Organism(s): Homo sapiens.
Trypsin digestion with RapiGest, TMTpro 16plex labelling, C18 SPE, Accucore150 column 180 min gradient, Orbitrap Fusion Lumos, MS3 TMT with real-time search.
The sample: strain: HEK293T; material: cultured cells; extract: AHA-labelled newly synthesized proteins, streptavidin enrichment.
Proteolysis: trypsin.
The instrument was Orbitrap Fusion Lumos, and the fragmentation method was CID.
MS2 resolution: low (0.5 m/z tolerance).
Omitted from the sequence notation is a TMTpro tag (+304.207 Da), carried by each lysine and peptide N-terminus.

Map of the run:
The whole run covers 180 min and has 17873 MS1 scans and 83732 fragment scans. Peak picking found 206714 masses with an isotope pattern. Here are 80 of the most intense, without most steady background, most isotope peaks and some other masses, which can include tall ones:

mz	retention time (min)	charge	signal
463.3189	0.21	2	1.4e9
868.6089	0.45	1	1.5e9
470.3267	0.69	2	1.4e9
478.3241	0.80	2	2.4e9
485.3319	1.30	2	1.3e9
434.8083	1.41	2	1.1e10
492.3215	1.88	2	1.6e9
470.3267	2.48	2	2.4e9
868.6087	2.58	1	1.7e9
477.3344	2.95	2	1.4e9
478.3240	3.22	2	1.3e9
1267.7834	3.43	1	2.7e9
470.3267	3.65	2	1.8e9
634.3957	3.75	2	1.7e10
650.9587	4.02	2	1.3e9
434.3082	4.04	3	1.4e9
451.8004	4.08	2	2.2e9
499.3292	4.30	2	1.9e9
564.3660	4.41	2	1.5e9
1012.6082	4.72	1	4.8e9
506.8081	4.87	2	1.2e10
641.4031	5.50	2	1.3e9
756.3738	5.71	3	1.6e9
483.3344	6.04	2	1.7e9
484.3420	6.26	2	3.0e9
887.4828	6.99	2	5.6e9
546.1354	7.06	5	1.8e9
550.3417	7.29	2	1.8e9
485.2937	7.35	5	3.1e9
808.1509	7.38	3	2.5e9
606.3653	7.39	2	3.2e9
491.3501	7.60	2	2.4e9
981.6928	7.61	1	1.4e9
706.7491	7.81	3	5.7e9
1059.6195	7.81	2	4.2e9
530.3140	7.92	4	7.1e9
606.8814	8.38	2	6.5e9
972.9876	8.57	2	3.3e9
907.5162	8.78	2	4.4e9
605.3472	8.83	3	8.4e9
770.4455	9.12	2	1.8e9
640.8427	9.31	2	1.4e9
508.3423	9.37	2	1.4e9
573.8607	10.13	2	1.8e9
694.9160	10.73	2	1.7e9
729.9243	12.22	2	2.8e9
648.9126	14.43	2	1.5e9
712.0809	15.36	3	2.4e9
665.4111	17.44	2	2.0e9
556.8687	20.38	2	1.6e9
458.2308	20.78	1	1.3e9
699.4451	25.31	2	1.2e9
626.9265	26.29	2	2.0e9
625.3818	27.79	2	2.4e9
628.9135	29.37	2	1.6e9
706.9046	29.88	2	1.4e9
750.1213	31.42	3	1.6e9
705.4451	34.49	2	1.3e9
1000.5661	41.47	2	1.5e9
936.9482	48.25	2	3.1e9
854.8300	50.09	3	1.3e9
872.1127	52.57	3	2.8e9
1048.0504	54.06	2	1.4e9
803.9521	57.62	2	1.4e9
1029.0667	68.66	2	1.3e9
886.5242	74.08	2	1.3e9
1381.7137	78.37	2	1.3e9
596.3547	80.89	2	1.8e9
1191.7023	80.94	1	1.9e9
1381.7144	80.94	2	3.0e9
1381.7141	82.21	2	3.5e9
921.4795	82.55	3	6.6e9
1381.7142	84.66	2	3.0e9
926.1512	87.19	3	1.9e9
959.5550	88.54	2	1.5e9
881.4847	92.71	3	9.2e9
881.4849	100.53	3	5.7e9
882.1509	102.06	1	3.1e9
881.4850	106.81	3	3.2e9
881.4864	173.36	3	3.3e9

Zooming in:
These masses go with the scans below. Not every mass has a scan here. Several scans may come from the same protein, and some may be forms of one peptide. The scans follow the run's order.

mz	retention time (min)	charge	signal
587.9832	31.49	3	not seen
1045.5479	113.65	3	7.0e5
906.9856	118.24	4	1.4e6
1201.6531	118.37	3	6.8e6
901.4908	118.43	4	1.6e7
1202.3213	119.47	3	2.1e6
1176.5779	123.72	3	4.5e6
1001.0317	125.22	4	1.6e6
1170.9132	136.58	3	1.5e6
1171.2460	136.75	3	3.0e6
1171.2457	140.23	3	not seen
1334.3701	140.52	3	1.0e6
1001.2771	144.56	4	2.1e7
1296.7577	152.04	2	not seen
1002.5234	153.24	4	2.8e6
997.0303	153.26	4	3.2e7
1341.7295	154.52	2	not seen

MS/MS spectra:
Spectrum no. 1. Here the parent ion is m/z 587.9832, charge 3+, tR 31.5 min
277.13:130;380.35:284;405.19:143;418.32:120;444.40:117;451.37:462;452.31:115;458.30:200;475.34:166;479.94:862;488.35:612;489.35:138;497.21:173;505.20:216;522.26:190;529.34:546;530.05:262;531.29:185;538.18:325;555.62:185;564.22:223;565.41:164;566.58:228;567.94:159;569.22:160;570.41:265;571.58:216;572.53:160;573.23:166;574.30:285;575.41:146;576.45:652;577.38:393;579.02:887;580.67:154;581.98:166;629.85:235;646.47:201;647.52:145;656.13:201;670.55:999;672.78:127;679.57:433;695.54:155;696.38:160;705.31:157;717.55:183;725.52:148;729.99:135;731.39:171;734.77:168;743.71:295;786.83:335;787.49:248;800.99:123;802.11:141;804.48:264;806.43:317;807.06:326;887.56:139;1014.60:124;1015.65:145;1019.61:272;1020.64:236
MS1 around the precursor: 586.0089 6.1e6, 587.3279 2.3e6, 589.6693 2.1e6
What each peak is: y3 (277.13), y4 (405.19), y7 (705.31), y8 (804.48), b4 (646.47), b6 (887.56), b7++ (479.94), b8++ (529.34), b10++ (629.85), b11++ (679.57), b12++ (743.71), b13++ (786.83), y6-H2O (573.23), b11-H2O++ (670.55), b14-H2O++ (806.43)
Likeliest peptide: AQAALQAVNSVQSGN
Probability correct: 90%
Source protein: Polypyrimidine tract-binding protein 1 (PTBP1, P26599)

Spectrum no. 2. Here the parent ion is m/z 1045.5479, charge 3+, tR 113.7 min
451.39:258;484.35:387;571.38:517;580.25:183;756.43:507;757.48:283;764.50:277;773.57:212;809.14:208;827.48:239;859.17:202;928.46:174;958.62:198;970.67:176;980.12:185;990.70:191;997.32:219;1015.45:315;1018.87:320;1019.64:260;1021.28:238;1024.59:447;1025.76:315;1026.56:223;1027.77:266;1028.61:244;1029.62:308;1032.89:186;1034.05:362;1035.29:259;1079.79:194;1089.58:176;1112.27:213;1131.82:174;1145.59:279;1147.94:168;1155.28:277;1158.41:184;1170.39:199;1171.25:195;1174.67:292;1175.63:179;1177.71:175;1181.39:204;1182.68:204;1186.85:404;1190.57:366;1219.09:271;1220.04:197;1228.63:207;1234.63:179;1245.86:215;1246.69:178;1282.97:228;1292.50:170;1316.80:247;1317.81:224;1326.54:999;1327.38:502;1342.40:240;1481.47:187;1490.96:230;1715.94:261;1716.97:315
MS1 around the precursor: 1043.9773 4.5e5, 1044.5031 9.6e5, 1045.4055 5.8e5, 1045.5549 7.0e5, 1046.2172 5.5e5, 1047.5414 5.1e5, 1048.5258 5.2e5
What each peak is: y4 (484.35), y5 (571.38), y7 (756.43), y8 (827.48), y9 (958.62), y10 (1029.62), y25++ (1186.85), b7 (990.70), b9 (1174.67), b10 (1245.86), b11 (1316.80), b14++ (773.57), b15++ (809.14), b16 (1715.94), b19++ (980.12), b23++ (1190.57), b24++ (1219.09), b25++ (1282.97), b26++ (1326.54), y25-H2O++ (1177.71), b10-NH3 (1228.63), b22-H2O++ (1145.59), y7 isotope (757.48), b9 isotope (1175.63), b10 isotope (1246.69), b11 isotope (1317.81), b16 isotope (1716.97)
Likeliest peptide: SVQSGNLALAASAAAVDAGM(ox)AMAGQSPVLR
Probability correct: 85%
Alternatives: anything else (15%)
Source protein: Polypyrimidine tract-binding protein 1 (PTBP1, P26599)

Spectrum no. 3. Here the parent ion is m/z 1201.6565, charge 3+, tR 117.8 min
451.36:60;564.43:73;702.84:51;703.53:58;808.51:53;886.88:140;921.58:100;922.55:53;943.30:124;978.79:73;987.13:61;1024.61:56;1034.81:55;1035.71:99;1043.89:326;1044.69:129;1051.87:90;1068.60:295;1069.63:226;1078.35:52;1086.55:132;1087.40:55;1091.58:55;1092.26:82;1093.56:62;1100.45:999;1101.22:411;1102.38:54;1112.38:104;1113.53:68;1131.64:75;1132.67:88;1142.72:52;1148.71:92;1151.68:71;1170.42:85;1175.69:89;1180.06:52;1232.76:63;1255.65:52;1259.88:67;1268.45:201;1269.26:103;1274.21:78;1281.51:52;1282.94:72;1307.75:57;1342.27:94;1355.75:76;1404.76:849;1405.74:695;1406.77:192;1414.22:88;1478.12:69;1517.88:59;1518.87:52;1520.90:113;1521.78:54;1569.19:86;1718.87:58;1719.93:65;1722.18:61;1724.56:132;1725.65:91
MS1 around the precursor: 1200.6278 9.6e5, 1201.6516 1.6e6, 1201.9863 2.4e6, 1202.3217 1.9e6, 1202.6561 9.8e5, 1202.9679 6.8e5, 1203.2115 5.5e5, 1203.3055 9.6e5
What each peak is: y1 (451.36), y2 (564.43), y6 (1024.61), y9 (1307.75), y10 (1404.76), y10++ (702.84), y11 (1517.88), y13 (1718.87), y17++ (1092.26), y21++ (1268.45), b5 (921.58), b6 (1068.60), b13++ (886.88), b14++ (943.30), b16++ (1043.89), b17++ (1100.45), b18++ or b7-NH3 (1148.71), b5 isotope (922.55), b6 isotope (1069.63), y10 isotope (1405.74), y11 isotope (1518.87), y13 isotope (1719.93)
Likeliest peptide: NFQNIFPPSATLHLSNIPPSVSEEDLK
Probability correct: 90%
Source protein: Polypyrimidine tract-binding protein 1 (PTBP1, P26599)

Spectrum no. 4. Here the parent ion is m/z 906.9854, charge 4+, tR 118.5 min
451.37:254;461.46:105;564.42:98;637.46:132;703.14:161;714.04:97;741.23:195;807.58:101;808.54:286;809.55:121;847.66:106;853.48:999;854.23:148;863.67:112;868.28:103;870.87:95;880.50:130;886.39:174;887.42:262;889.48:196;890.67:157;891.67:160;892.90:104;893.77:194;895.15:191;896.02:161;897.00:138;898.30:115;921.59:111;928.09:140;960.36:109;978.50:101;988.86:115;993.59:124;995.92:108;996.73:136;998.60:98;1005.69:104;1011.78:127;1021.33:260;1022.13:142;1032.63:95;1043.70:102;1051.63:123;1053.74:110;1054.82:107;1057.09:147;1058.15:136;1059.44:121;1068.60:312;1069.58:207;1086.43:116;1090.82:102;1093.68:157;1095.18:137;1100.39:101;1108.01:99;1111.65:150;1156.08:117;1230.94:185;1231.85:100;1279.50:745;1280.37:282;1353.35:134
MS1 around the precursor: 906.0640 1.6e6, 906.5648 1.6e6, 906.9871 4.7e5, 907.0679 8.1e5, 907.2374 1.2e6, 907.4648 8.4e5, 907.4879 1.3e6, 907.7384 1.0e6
What each peak is: y1 (451.37), y2 (564.42), y10++ (714.04), y20++ (1230.94), y21++ (1279.50), y21+++ (853.48), b5 (921.59), b6 (1068.60), b17++ (1100.39), b6-NH3 (1051.63), y4 or b4 (808.54), b16++ or y16-H2O++ (1043.70), b6 isotope (1069.58)
Likeliest peptide: NFQNIFPPSATLHLSNIPPSVSEEDLK, carrying a sodium ion in place of a proton (+21.982 Da) at an undetermined site
Probability correct: 40%
Alternatives: anything else (60%)
Source protein: Polypyrimidine tract-binding protein 1 (PTBP1, P26599), if the peptide is right

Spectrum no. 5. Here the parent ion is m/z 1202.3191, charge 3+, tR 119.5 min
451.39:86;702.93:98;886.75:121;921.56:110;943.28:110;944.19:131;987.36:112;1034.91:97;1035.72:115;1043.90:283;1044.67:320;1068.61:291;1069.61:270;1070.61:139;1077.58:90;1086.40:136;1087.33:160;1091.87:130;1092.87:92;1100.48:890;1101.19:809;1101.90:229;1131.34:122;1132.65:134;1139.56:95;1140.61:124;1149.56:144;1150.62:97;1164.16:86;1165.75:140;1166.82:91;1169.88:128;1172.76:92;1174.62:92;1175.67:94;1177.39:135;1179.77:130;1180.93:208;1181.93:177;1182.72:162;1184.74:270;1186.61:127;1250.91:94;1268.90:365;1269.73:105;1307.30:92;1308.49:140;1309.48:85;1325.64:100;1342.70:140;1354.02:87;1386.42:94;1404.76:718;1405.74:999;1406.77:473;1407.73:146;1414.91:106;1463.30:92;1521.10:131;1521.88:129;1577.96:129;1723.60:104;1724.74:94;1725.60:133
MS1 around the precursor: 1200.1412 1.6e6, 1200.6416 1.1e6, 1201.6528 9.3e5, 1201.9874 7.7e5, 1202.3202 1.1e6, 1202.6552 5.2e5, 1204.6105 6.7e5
What each peak is: y1 (451.39), y10 (1404.76), y10++ (702.93), y21++ (1268.90), y22++ (1342.70), b5 (921.56), b6 (1068.61), b7 (1165.75), b13++ (886.75), b14++ (943.28), b17++ (1100.48), b18++ (1149.56), b24++ (1463.30), b25++ (1521.10), b7 isotope (1166.82)
Likeliest peptide: NFQNIFPPSATLHLSN(deam)IPPSVSEEDLK selected as M+1
Probability correct: 85%
Alternatives: anything else (15%)
Source protein: Polypyrimidine tract-binding protein 1 (PTBP1, P26599)

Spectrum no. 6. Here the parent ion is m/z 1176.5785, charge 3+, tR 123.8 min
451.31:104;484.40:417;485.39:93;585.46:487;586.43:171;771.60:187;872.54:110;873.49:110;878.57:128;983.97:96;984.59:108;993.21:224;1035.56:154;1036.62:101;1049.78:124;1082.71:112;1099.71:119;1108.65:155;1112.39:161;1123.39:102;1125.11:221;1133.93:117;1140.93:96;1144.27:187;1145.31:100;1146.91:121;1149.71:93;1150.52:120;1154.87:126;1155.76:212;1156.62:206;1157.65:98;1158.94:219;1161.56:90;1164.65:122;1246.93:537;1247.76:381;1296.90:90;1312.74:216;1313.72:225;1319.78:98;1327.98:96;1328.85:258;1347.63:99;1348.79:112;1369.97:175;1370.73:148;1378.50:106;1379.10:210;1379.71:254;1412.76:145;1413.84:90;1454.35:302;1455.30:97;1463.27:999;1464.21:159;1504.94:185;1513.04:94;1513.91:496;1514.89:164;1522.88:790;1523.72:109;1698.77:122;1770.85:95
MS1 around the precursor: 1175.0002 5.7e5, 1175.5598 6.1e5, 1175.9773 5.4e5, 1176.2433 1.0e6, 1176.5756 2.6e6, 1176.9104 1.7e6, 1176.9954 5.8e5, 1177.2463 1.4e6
What each peak is: y4 (484.40), y5 (585.46), y7 (771.60), y8 (872.54), y9 (1035.56), y11 (1312.74), b5 (878.57), b13 (1770.85), b17++ (1108.65), b19++ (1246.93), b20++ (1328.85), b21++ (1379.10), b24++ (1522.88), b15-H2O++ (984.59), b17-H2O++ (1099.71), b20-H2O++ (1319.78), b23-H2O++ (1463.27), b24-H2O++ (1513.91), y4 isotope (485.39), y5 isotope (586.43), y9 isotope (1036.62)
Likeliest peptide: NQAFIEM(ox)N(deam)TEEAANTMVNYYTSVTPVLR
Probability correct: 25%
Alternatives: NQAFIEM(ox)NTEEAANTMVN(deam)YYTSVTPVLR (15%); N(deam)QAFIEM(ox)NTEEAANTMVNYYTSVTPVLR (10%); NQAFIEM(ox)NTEEAAN(deam)TMVNYYTSVTPVLR (10%); anything else (40%)
Source protein: Polypyrimidine tract-binding protein 1 (PTBP1, P26599), if the peptide is right

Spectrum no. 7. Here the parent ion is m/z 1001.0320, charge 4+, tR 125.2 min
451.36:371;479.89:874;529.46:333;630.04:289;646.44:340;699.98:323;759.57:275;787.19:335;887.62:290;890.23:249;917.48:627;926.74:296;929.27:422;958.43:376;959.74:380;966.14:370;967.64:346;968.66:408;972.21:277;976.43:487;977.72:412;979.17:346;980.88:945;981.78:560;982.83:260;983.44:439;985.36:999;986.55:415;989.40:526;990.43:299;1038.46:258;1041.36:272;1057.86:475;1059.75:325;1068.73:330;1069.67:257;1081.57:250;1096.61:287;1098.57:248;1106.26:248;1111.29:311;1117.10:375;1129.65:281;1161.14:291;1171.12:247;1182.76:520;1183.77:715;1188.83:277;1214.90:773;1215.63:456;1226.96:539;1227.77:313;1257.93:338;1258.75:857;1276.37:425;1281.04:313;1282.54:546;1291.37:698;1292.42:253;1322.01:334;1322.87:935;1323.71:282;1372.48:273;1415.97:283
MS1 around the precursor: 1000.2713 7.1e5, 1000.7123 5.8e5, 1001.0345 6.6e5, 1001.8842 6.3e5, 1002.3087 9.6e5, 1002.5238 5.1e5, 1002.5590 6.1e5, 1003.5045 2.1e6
What each peak is: y21++ (980.88), y24++ (1129.65), y28++ (1322.87), y29++ (1372.48), y30++ (1415.97), b4 (646.44), b5 (759.57), b6 (887.62), b7 (958.43), b10++ (630.04), b22++ (1171.12), y21-H2O++ (972.21), b10 or y27++ (1258.75)
Likeliest peptide: AQAALQAVNSVQSGNLALAASAAAVDAGMAM(ox)AGQSPVLR
Probability correct: 25%
Alternatives: AQAALQAVNSVQSGNLALAASAAAVDAGM(ox)AMAGQSPVLR (15%); anything else (60%)
Source protein: Polypyrimidine tract-binding protein 1 (PTBP1, P26599), if the peptide is right

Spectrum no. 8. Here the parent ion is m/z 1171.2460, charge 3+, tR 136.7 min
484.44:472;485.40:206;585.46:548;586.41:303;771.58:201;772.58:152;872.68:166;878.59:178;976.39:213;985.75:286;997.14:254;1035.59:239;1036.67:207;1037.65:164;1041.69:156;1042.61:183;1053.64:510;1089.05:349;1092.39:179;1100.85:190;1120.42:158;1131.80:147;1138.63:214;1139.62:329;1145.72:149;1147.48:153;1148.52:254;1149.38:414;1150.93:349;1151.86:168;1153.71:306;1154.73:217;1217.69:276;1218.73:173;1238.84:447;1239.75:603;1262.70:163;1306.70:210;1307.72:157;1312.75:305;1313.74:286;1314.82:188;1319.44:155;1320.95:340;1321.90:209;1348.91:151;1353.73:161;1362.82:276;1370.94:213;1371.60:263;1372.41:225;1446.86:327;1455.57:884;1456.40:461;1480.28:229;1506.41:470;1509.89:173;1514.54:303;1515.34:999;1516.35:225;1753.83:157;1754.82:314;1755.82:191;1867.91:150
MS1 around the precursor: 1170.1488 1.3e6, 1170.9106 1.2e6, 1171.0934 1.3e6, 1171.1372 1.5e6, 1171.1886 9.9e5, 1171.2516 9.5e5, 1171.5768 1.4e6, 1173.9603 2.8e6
What each peak is: y4 (484.44), y5 (585.46), y7 (771.58), y8 (872.68), y9 (1035.59), y11 (1312.75), b5 (878.59), b7 (1138.63), b9 (1353.73), b13 (1753.83), b14 (1867.91), b19++ (1238.84), b21++ (1370.94), b24++ (1514.54), b16-H2O++ (1041.69), y4 isotope (485.40), y11 isotope (1313.74)
Likeliest peptide: NQAFIEMNTEEAANTMVNYYTSVTPVLR selected as M+1
Probability correct: 50%
Alternatives: NQAFIEMNTEEAAN(deam)TMVNYYTSVTPVLR (20%); NQAFIEMN(deam)TEEAANTMVNYYTSVTPVLR (10%); NQAFIEMNTEEAANTMVN(deam)YYTSVTPVLR (5%); anything else (15%)
Source protein: Polypyrimidine tract-binding protein 1 (PTBP1, P26599), if the peptide is right

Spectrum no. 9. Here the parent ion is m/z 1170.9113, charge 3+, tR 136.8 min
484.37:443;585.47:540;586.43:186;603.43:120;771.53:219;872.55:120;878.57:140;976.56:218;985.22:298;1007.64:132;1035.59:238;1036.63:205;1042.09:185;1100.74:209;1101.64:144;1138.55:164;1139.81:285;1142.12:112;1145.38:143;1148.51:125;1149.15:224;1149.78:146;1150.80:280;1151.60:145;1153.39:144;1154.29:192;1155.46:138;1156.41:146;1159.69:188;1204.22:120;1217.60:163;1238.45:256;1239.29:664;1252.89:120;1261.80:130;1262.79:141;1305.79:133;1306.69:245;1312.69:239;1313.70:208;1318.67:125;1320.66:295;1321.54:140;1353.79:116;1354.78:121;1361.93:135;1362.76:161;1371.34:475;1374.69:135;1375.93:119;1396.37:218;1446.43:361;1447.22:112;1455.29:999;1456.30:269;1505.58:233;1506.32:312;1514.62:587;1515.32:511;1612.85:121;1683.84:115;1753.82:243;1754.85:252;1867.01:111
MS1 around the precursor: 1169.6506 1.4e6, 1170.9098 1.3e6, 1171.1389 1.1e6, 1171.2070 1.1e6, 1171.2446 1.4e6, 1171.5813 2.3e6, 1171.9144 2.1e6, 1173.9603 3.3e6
What each peak is: y4 (484.37), y5 (585.47), y7 (771.53), y8 (872.55), y9 (1035.59), y11 (1312.69), y22++ (1252.89), b5 (878.57), b6 (1007.64), b7 (1138.55), b9 (1353.79), b13 (1753.82), b15++ (985.22), b19++ (1238.45), b24++ (1514.62), y5 isotope (586.43), y11 isotope (1313.70), b9 isotope (1354.78), b13 isotope (1754.85)
Likeliest peptide: NQAFIEMNTEEAANTMVNYYTSVTPVLR
Probability correct: 90%
Source protein: Polypyrimidine tract-binding protein 1 (PTBP1, P26599)

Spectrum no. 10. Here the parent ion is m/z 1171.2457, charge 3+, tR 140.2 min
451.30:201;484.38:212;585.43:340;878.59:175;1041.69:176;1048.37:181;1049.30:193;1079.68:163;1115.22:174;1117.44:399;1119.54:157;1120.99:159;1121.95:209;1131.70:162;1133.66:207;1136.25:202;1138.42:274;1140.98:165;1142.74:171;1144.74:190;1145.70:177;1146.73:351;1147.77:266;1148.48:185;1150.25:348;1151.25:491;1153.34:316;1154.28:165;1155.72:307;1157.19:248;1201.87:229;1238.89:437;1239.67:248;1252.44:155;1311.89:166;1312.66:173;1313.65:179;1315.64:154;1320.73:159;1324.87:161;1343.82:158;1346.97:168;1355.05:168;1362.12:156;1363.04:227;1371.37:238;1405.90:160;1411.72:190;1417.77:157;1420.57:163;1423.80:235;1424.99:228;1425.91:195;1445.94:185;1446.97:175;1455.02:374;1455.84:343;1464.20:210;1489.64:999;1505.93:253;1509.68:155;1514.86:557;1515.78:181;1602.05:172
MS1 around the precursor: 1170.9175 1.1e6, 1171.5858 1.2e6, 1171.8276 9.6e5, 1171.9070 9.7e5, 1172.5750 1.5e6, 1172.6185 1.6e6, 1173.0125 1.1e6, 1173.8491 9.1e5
What each peak is: y4 (484.38), y5 (585.43), y11 (1312.66), y12 (1411.72), b5 (878.59), b19++ (1238.89), b20++ (1320.73), b21++ (1371.37), b23++ (1464.20), b24++ (1514.86), b21-H2O++ (1362.12), b22-H2O++ (1405.90), b24-H2O++ (1505.93), y11 isotope (1313.65)
Likeliest peptide: NQAFIEMNTEEAAN(deam)TMVNYYTSVTPVLR
Probability correct: 35%
Alternatives: NQAFIEMN(deam)TEEAANTMVNYYTSVTPVLR (20%); NQAFIEMNTEEAANTMVN(deam)YYTSVTPVLR (5%); anything else (40%)
Source protein: Polypyrimidine tract-binding protein 1 (PTBP1, P26599), if the peptide is right

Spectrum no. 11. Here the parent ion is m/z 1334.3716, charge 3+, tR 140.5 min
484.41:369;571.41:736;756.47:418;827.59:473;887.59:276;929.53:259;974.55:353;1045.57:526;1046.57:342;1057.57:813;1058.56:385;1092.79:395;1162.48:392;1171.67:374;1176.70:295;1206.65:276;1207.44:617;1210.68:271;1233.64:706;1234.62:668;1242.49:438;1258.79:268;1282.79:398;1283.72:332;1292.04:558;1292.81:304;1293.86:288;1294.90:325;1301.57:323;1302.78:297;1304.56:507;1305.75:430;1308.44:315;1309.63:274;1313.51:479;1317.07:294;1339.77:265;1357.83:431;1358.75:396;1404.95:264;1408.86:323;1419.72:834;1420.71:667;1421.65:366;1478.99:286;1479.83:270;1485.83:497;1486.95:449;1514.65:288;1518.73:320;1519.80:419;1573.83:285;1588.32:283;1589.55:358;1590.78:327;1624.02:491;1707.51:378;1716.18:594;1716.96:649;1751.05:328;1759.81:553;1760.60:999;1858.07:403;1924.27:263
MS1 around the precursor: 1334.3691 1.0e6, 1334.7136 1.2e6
Against scan 2, this peptide measures about 866.47 Da heavier. The peaks in common include scan 2's y4, y5, y7 and y8. Moved by the same mass, divided by the ion's charge: that scan's b15++ to 1242.49 (b24++ here), b25++ to 1716.18 (b34++ here), b26++ to 1759.81 (b35++ here).
What each peak is: y4 (484.41), y5 (571.41), y7 (756.47), y8 (827.59), y9 (974.55), y10 (1045.57), y11 (1176.70), y12 (1233.64), y13 (1304.56), y14 (1419.72), y15 (1518.73), b6 (887.59), b8 (1057.57), b9 (1171.67), b11 (1357.83), b12 (1485.83), b24++ (1242.49), b25++ (1292.04), b29++ (1478.99), b30++ (1514.65), b34++ (1716.18), b35++ (1759.81), b11-H2O (1339.77), b25-H2O++ (1282.79), y27++ or b10 (1258.79), y10 isotope (1046.57), b8 isotope (1058.56), y12 isotope (1234.62), y13 isotope (1305.75), b11 isotope (1358.75), y14 isotope (1420.71), b12 isotope (1486.95)
Likeliest peptide: AQAALQAVNSVQSGNLALAASAAAVDAGMAM(ox)AGQSPVLR
Probability correct: 90%
Source protein: Polypyrimidine tract-binding protein 1 (PTBP1, P26599)

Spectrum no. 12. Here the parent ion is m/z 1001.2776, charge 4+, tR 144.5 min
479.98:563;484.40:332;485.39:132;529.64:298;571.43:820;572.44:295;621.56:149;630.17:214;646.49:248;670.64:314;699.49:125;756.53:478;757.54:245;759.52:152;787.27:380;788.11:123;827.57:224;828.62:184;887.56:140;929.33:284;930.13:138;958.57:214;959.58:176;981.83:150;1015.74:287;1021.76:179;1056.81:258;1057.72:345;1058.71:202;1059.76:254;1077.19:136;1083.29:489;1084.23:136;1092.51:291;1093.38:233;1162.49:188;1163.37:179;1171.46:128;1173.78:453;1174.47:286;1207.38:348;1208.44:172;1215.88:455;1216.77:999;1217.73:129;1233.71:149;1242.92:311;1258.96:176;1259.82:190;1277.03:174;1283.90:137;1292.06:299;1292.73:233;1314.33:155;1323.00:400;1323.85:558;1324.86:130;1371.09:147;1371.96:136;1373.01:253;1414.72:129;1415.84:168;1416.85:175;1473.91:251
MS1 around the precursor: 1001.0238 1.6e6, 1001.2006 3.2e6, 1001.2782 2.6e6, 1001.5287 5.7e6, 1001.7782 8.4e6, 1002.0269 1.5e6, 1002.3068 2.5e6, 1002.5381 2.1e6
What each peak is: y4 (484.40), y5 (571.43), y6 (699.49), y7 (756.53), y8 (827.57), y12 (1233.71), y28++ (1323.00), y30++ (1415.84), b4 (646.49), b5 (759.52), b6 (887.56), b8 (1057.72), b19++ (1056.81), b20++ (1092.51), b22++ (1171.46), b25++ (1292.06), b20-H2O++ (1083.29), y9++ or b7++ (479.98), y9 or b7 (958.57), y27++ or b10 (1258.96), y4 isotope (485.39), y5 isotope (572.44), y7 isotope (757.54), b8 isotope (1058.71)
Likeliest peptide: AQAALQAVNSVQSGNLALAASAAAVDAGM(ox)AMAGQSPVLR selected as M+1
Probability correct: 25%
Alternatives: AQAALQ(deam)AVNSVQSGNLALAASAAAVDAGM(ox)AMAGQSPVLR (20%); AQAALQAVN(deam)SVQSGNLALAASAAAVDAGM(ox)AMAGQSPVLR (15%); AQAALQAVNSVQ(deam)SGNLALAASAAAVDAGMAM(ox)AGQSPVLR (10%); anything else (30%)
Source protein: Polypyrimidine tract-binding protein 1 (PTBP1, P26599), if the peptide is right

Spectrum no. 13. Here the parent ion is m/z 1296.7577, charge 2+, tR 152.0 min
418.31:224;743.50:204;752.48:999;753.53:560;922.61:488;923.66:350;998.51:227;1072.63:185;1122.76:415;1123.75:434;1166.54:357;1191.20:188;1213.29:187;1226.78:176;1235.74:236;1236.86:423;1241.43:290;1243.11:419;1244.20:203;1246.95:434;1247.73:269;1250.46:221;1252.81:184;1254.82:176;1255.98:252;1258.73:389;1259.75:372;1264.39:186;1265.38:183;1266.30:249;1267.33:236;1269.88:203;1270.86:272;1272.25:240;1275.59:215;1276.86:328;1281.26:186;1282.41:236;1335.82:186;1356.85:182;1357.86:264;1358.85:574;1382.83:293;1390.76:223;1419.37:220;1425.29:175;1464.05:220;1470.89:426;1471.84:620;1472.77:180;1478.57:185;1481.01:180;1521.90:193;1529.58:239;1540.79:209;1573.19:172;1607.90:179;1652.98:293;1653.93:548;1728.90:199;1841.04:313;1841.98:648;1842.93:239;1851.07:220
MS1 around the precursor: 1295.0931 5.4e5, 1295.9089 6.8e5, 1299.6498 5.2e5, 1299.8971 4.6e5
What each peak is: y4 (752.48), y6 (922.61), y8 (1122.76), y9 (1235.74), y11 (1464.05), b1 (418.31), b4 (743.50), b7 (1072.63), b9 (1258.73), b10 (1357.86), b11 (1470.89), b15 (1841.04), b13-H2O (1652.98), y4 isotope (753.53), y6 isotope (923.66), b9 isotope (1259.75)
Likeliest peptide: LPIDVTEGEVISLGLPFGK
Probability correct: 99%
Source protein: Polypyrimidine tract-binding protein 1 (PTBP1, P26599)

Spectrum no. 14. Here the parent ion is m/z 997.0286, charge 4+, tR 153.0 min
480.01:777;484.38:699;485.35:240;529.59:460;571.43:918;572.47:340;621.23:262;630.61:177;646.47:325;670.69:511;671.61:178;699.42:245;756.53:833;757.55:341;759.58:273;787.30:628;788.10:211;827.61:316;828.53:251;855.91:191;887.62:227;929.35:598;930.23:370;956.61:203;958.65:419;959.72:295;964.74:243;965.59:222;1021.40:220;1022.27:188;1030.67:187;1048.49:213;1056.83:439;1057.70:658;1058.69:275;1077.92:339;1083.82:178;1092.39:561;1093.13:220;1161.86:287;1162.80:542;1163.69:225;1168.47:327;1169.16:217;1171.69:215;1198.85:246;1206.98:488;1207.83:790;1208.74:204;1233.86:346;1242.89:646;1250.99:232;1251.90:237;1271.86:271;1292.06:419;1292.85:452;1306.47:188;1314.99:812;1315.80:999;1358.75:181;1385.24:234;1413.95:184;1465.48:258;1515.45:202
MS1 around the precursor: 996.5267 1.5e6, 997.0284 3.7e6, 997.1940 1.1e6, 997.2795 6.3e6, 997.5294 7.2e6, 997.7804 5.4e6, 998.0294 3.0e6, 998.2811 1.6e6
Relative to scan 11, this peptide measures about 16.01 Da lighter. The peaks in common include that scan's b6, b8, b25++, y4, y5, y7 and y8.
What each peak is: y4 (484.38), y5 (571.43), y6 (699.42), y7 (756.53), y8 (827.61), y27++ (1250.99), y28++ (1314.99), b4 (646.47), b5 (759.58), b6 (887.62), b8 (1057.70), b19++ (1056.83), b20++ (1092.39), b23++ (1206.98), b25++ (1292.06), b27++ (1385.24), y9++ or b7++ (480.01), b7 or y9 (958.65), y4 isotope (485.35), y5 isotope (572.47), y7 isotope (757.55), b8 isotope (1058.69)
Likeliest peptide: AQAALQAVNSVQSGNLALAASAAAVDAGMAMAGQSPVLR
Probability correct: 90%
Source protein: Polypyrimidine tract-binding protein 1 (PTBP1, P26599)

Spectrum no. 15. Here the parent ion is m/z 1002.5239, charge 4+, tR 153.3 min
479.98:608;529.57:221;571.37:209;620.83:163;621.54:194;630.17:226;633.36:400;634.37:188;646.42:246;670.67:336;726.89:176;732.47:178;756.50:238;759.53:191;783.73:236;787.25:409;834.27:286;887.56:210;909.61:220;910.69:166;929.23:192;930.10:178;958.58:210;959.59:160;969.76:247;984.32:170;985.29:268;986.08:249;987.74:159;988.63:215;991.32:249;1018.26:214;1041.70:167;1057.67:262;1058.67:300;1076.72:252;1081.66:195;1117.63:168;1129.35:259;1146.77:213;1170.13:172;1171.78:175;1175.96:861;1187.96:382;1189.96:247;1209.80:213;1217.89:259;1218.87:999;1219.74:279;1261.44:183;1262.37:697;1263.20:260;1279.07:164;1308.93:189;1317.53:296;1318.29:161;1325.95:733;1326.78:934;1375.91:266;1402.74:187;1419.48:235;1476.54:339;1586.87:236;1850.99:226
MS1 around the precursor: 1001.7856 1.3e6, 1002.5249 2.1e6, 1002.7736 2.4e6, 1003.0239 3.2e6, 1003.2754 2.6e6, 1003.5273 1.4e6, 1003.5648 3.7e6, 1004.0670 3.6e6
What each peak is: y5 (571.37), y7 (756.50), y21++ (984.32), y25++ (1189.96), y27++ (1261.44), y28++ (1325.95), b4 (646.42), b5 (759.53), b6 (887.56), b8 (1057.67), b13++ (787.25), y9++ or b7++ (479.98), y9 or b7 (958.58)
Likeliest peptide: AQAALQAVNSVQSGNLALAASAAAVDAGMAMAGQSPVLR + a sodium ion in place of a proton (+21.982 Da) (site open)
Probability correct: 40%
Alternatives: anything else (60%)
Source protein: Polypyrimidine tract-binding protein 1 (PTBP1, P26599), if the peptide is right

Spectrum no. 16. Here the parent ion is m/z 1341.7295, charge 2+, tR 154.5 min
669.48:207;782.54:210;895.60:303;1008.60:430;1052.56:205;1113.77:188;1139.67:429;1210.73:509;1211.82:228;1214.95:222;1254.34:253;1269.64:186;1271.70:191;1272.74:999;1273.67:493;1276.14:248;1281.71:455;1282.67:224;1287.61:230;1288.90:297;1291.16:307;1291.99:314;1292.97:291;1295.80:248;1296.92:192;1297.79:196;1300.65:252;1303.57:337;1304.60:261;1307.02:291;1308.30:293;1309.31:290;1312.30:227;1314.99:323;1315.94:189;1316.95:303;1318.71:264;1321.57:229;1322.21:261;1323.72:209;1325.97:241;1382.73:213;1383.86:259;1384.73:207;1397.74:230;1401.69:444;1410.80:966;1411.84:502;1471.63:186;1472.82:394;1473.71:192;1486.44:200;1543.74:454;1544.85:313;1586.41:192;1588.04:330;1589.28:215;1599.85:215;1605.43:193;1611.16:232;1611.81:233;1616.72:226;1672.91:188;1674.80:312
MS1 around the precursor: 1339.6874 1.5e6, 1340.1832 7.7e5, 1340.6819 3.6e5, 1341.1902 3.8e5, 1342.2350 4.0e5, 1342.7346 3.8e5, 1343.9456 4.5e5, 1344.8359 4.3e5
What each peak is: y3 (669.48), y4 (782.54), y8 (1272.74), y9 (1401.69), y10 (1472.82), y11 (1543.74), y12 (1674.80), b4 (895.60), b5 (1008.60), b6 (1139.67), b7 (1210.73), b8 (1281.71), b9 (1410.80), a9 (1382.73), b7 isotope (1211.82), y8 isotope (1273.67), b8 isotope (1282.67), b9 isotope (1411.84), y10 isotope (1473.71), y11 isotope (1544.85)
Likeliest peptide: WQYLLMAAEPYETIAFK
Probability correct: 99%
Source protein: Splicing factor 3A subunit 2 (SF3A2, Q15428)

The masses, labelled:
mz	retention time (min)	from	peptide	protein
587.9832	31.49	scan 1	AQAALQAVNSVQSGN	PTBP1
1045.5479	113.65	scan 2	SVQSGNLALAASAAAVDAGM(ox)AMAGQSPVLR	PTBP1
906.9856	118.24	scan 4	NFQNIFPPSATLHLSNIPPSVSEEDLK and a sodium ion in place of a proton (+21.982 Da), position not fixed by the fragments (only a guess)	PTBP1, if the peptide is right
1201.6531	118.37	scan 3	NFQNIFPPSATLHLSNIPPSVSEEDLK	PTBP1
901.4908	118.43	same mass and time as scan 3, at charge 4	NFQNIFPPSATLHLSNIPPSVSEEDLK	PTBP1
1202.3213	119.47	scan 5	NFQNIFPPSATLHLSN(deam)IPPSVSEEDLK selected as M+1	PTBP1
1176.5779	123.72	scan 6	NQAFIEM(ox)N(deam)TEEAANTMVNYYTSVTPVLR (only a guess)	PTBP1, if the peptide is right
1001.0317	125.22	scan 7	AQAALQAVNSVQSGNLALAASAAAVDAGMAM(ox)AGQSPVLR (only a guess)	PTBP1, if the peptide is right
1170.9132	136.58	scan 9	NQAFIEMNTEEAANTMVNYYTSVTPVLR	PTBP1
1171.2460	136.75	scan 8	NQAFIEMNTEEAANTMVNYYTSVTPVLR selected as M+1 (only a guess)	PTBP1, if the peptide is right
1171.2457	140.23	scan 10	NQAFIEMNTEEAAN(deam)TMVNYYTSVTPVLR (only a guess)	PTBP1, if the peptide is right
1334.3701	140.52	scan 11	AQAALQAVNSVQSGNLALAASAAAVDAGMAM(ox)AGQSPVLR	PTBP1
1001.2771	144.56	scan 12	AQAALQAVNSVQSGNLALAASAAAVDAGM(ox)AMAGQSPVLR selected as M+1 (only a guess)	PTBP1, if the peptide is right
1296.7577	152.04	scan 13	LPIDVTEGEVISLGLPFGK	PTBP1
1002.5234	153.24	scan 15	AQAALQAVNSVQSGNLALAASAAAVDAGMAMAGQSPVLR + a sodium ion in place of a proton (+21.982 Da) (site open) (only a guess)	PTBP1, if the peptide is right
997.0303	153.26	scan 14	AQAALQAVNSVQSGNLALAASAAAVDAGMAMAGQSPVLR	PTBP1
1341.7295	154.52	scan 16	WQYLLMAAEPYETIAFK	SF3A2

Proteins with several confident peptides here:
- Scans 1, 2, 3, 5, 9, 11, 13 and 14: 6 peptides of Polypyrimidine tract-binding protein 1 (PTBP1, P26599). These scans cover residues 66-84, 95-122, 147-185 and 471-497 of its 557 residues. Scans 4, 6, 7, 8, 10, 12 and 15 may belong here too.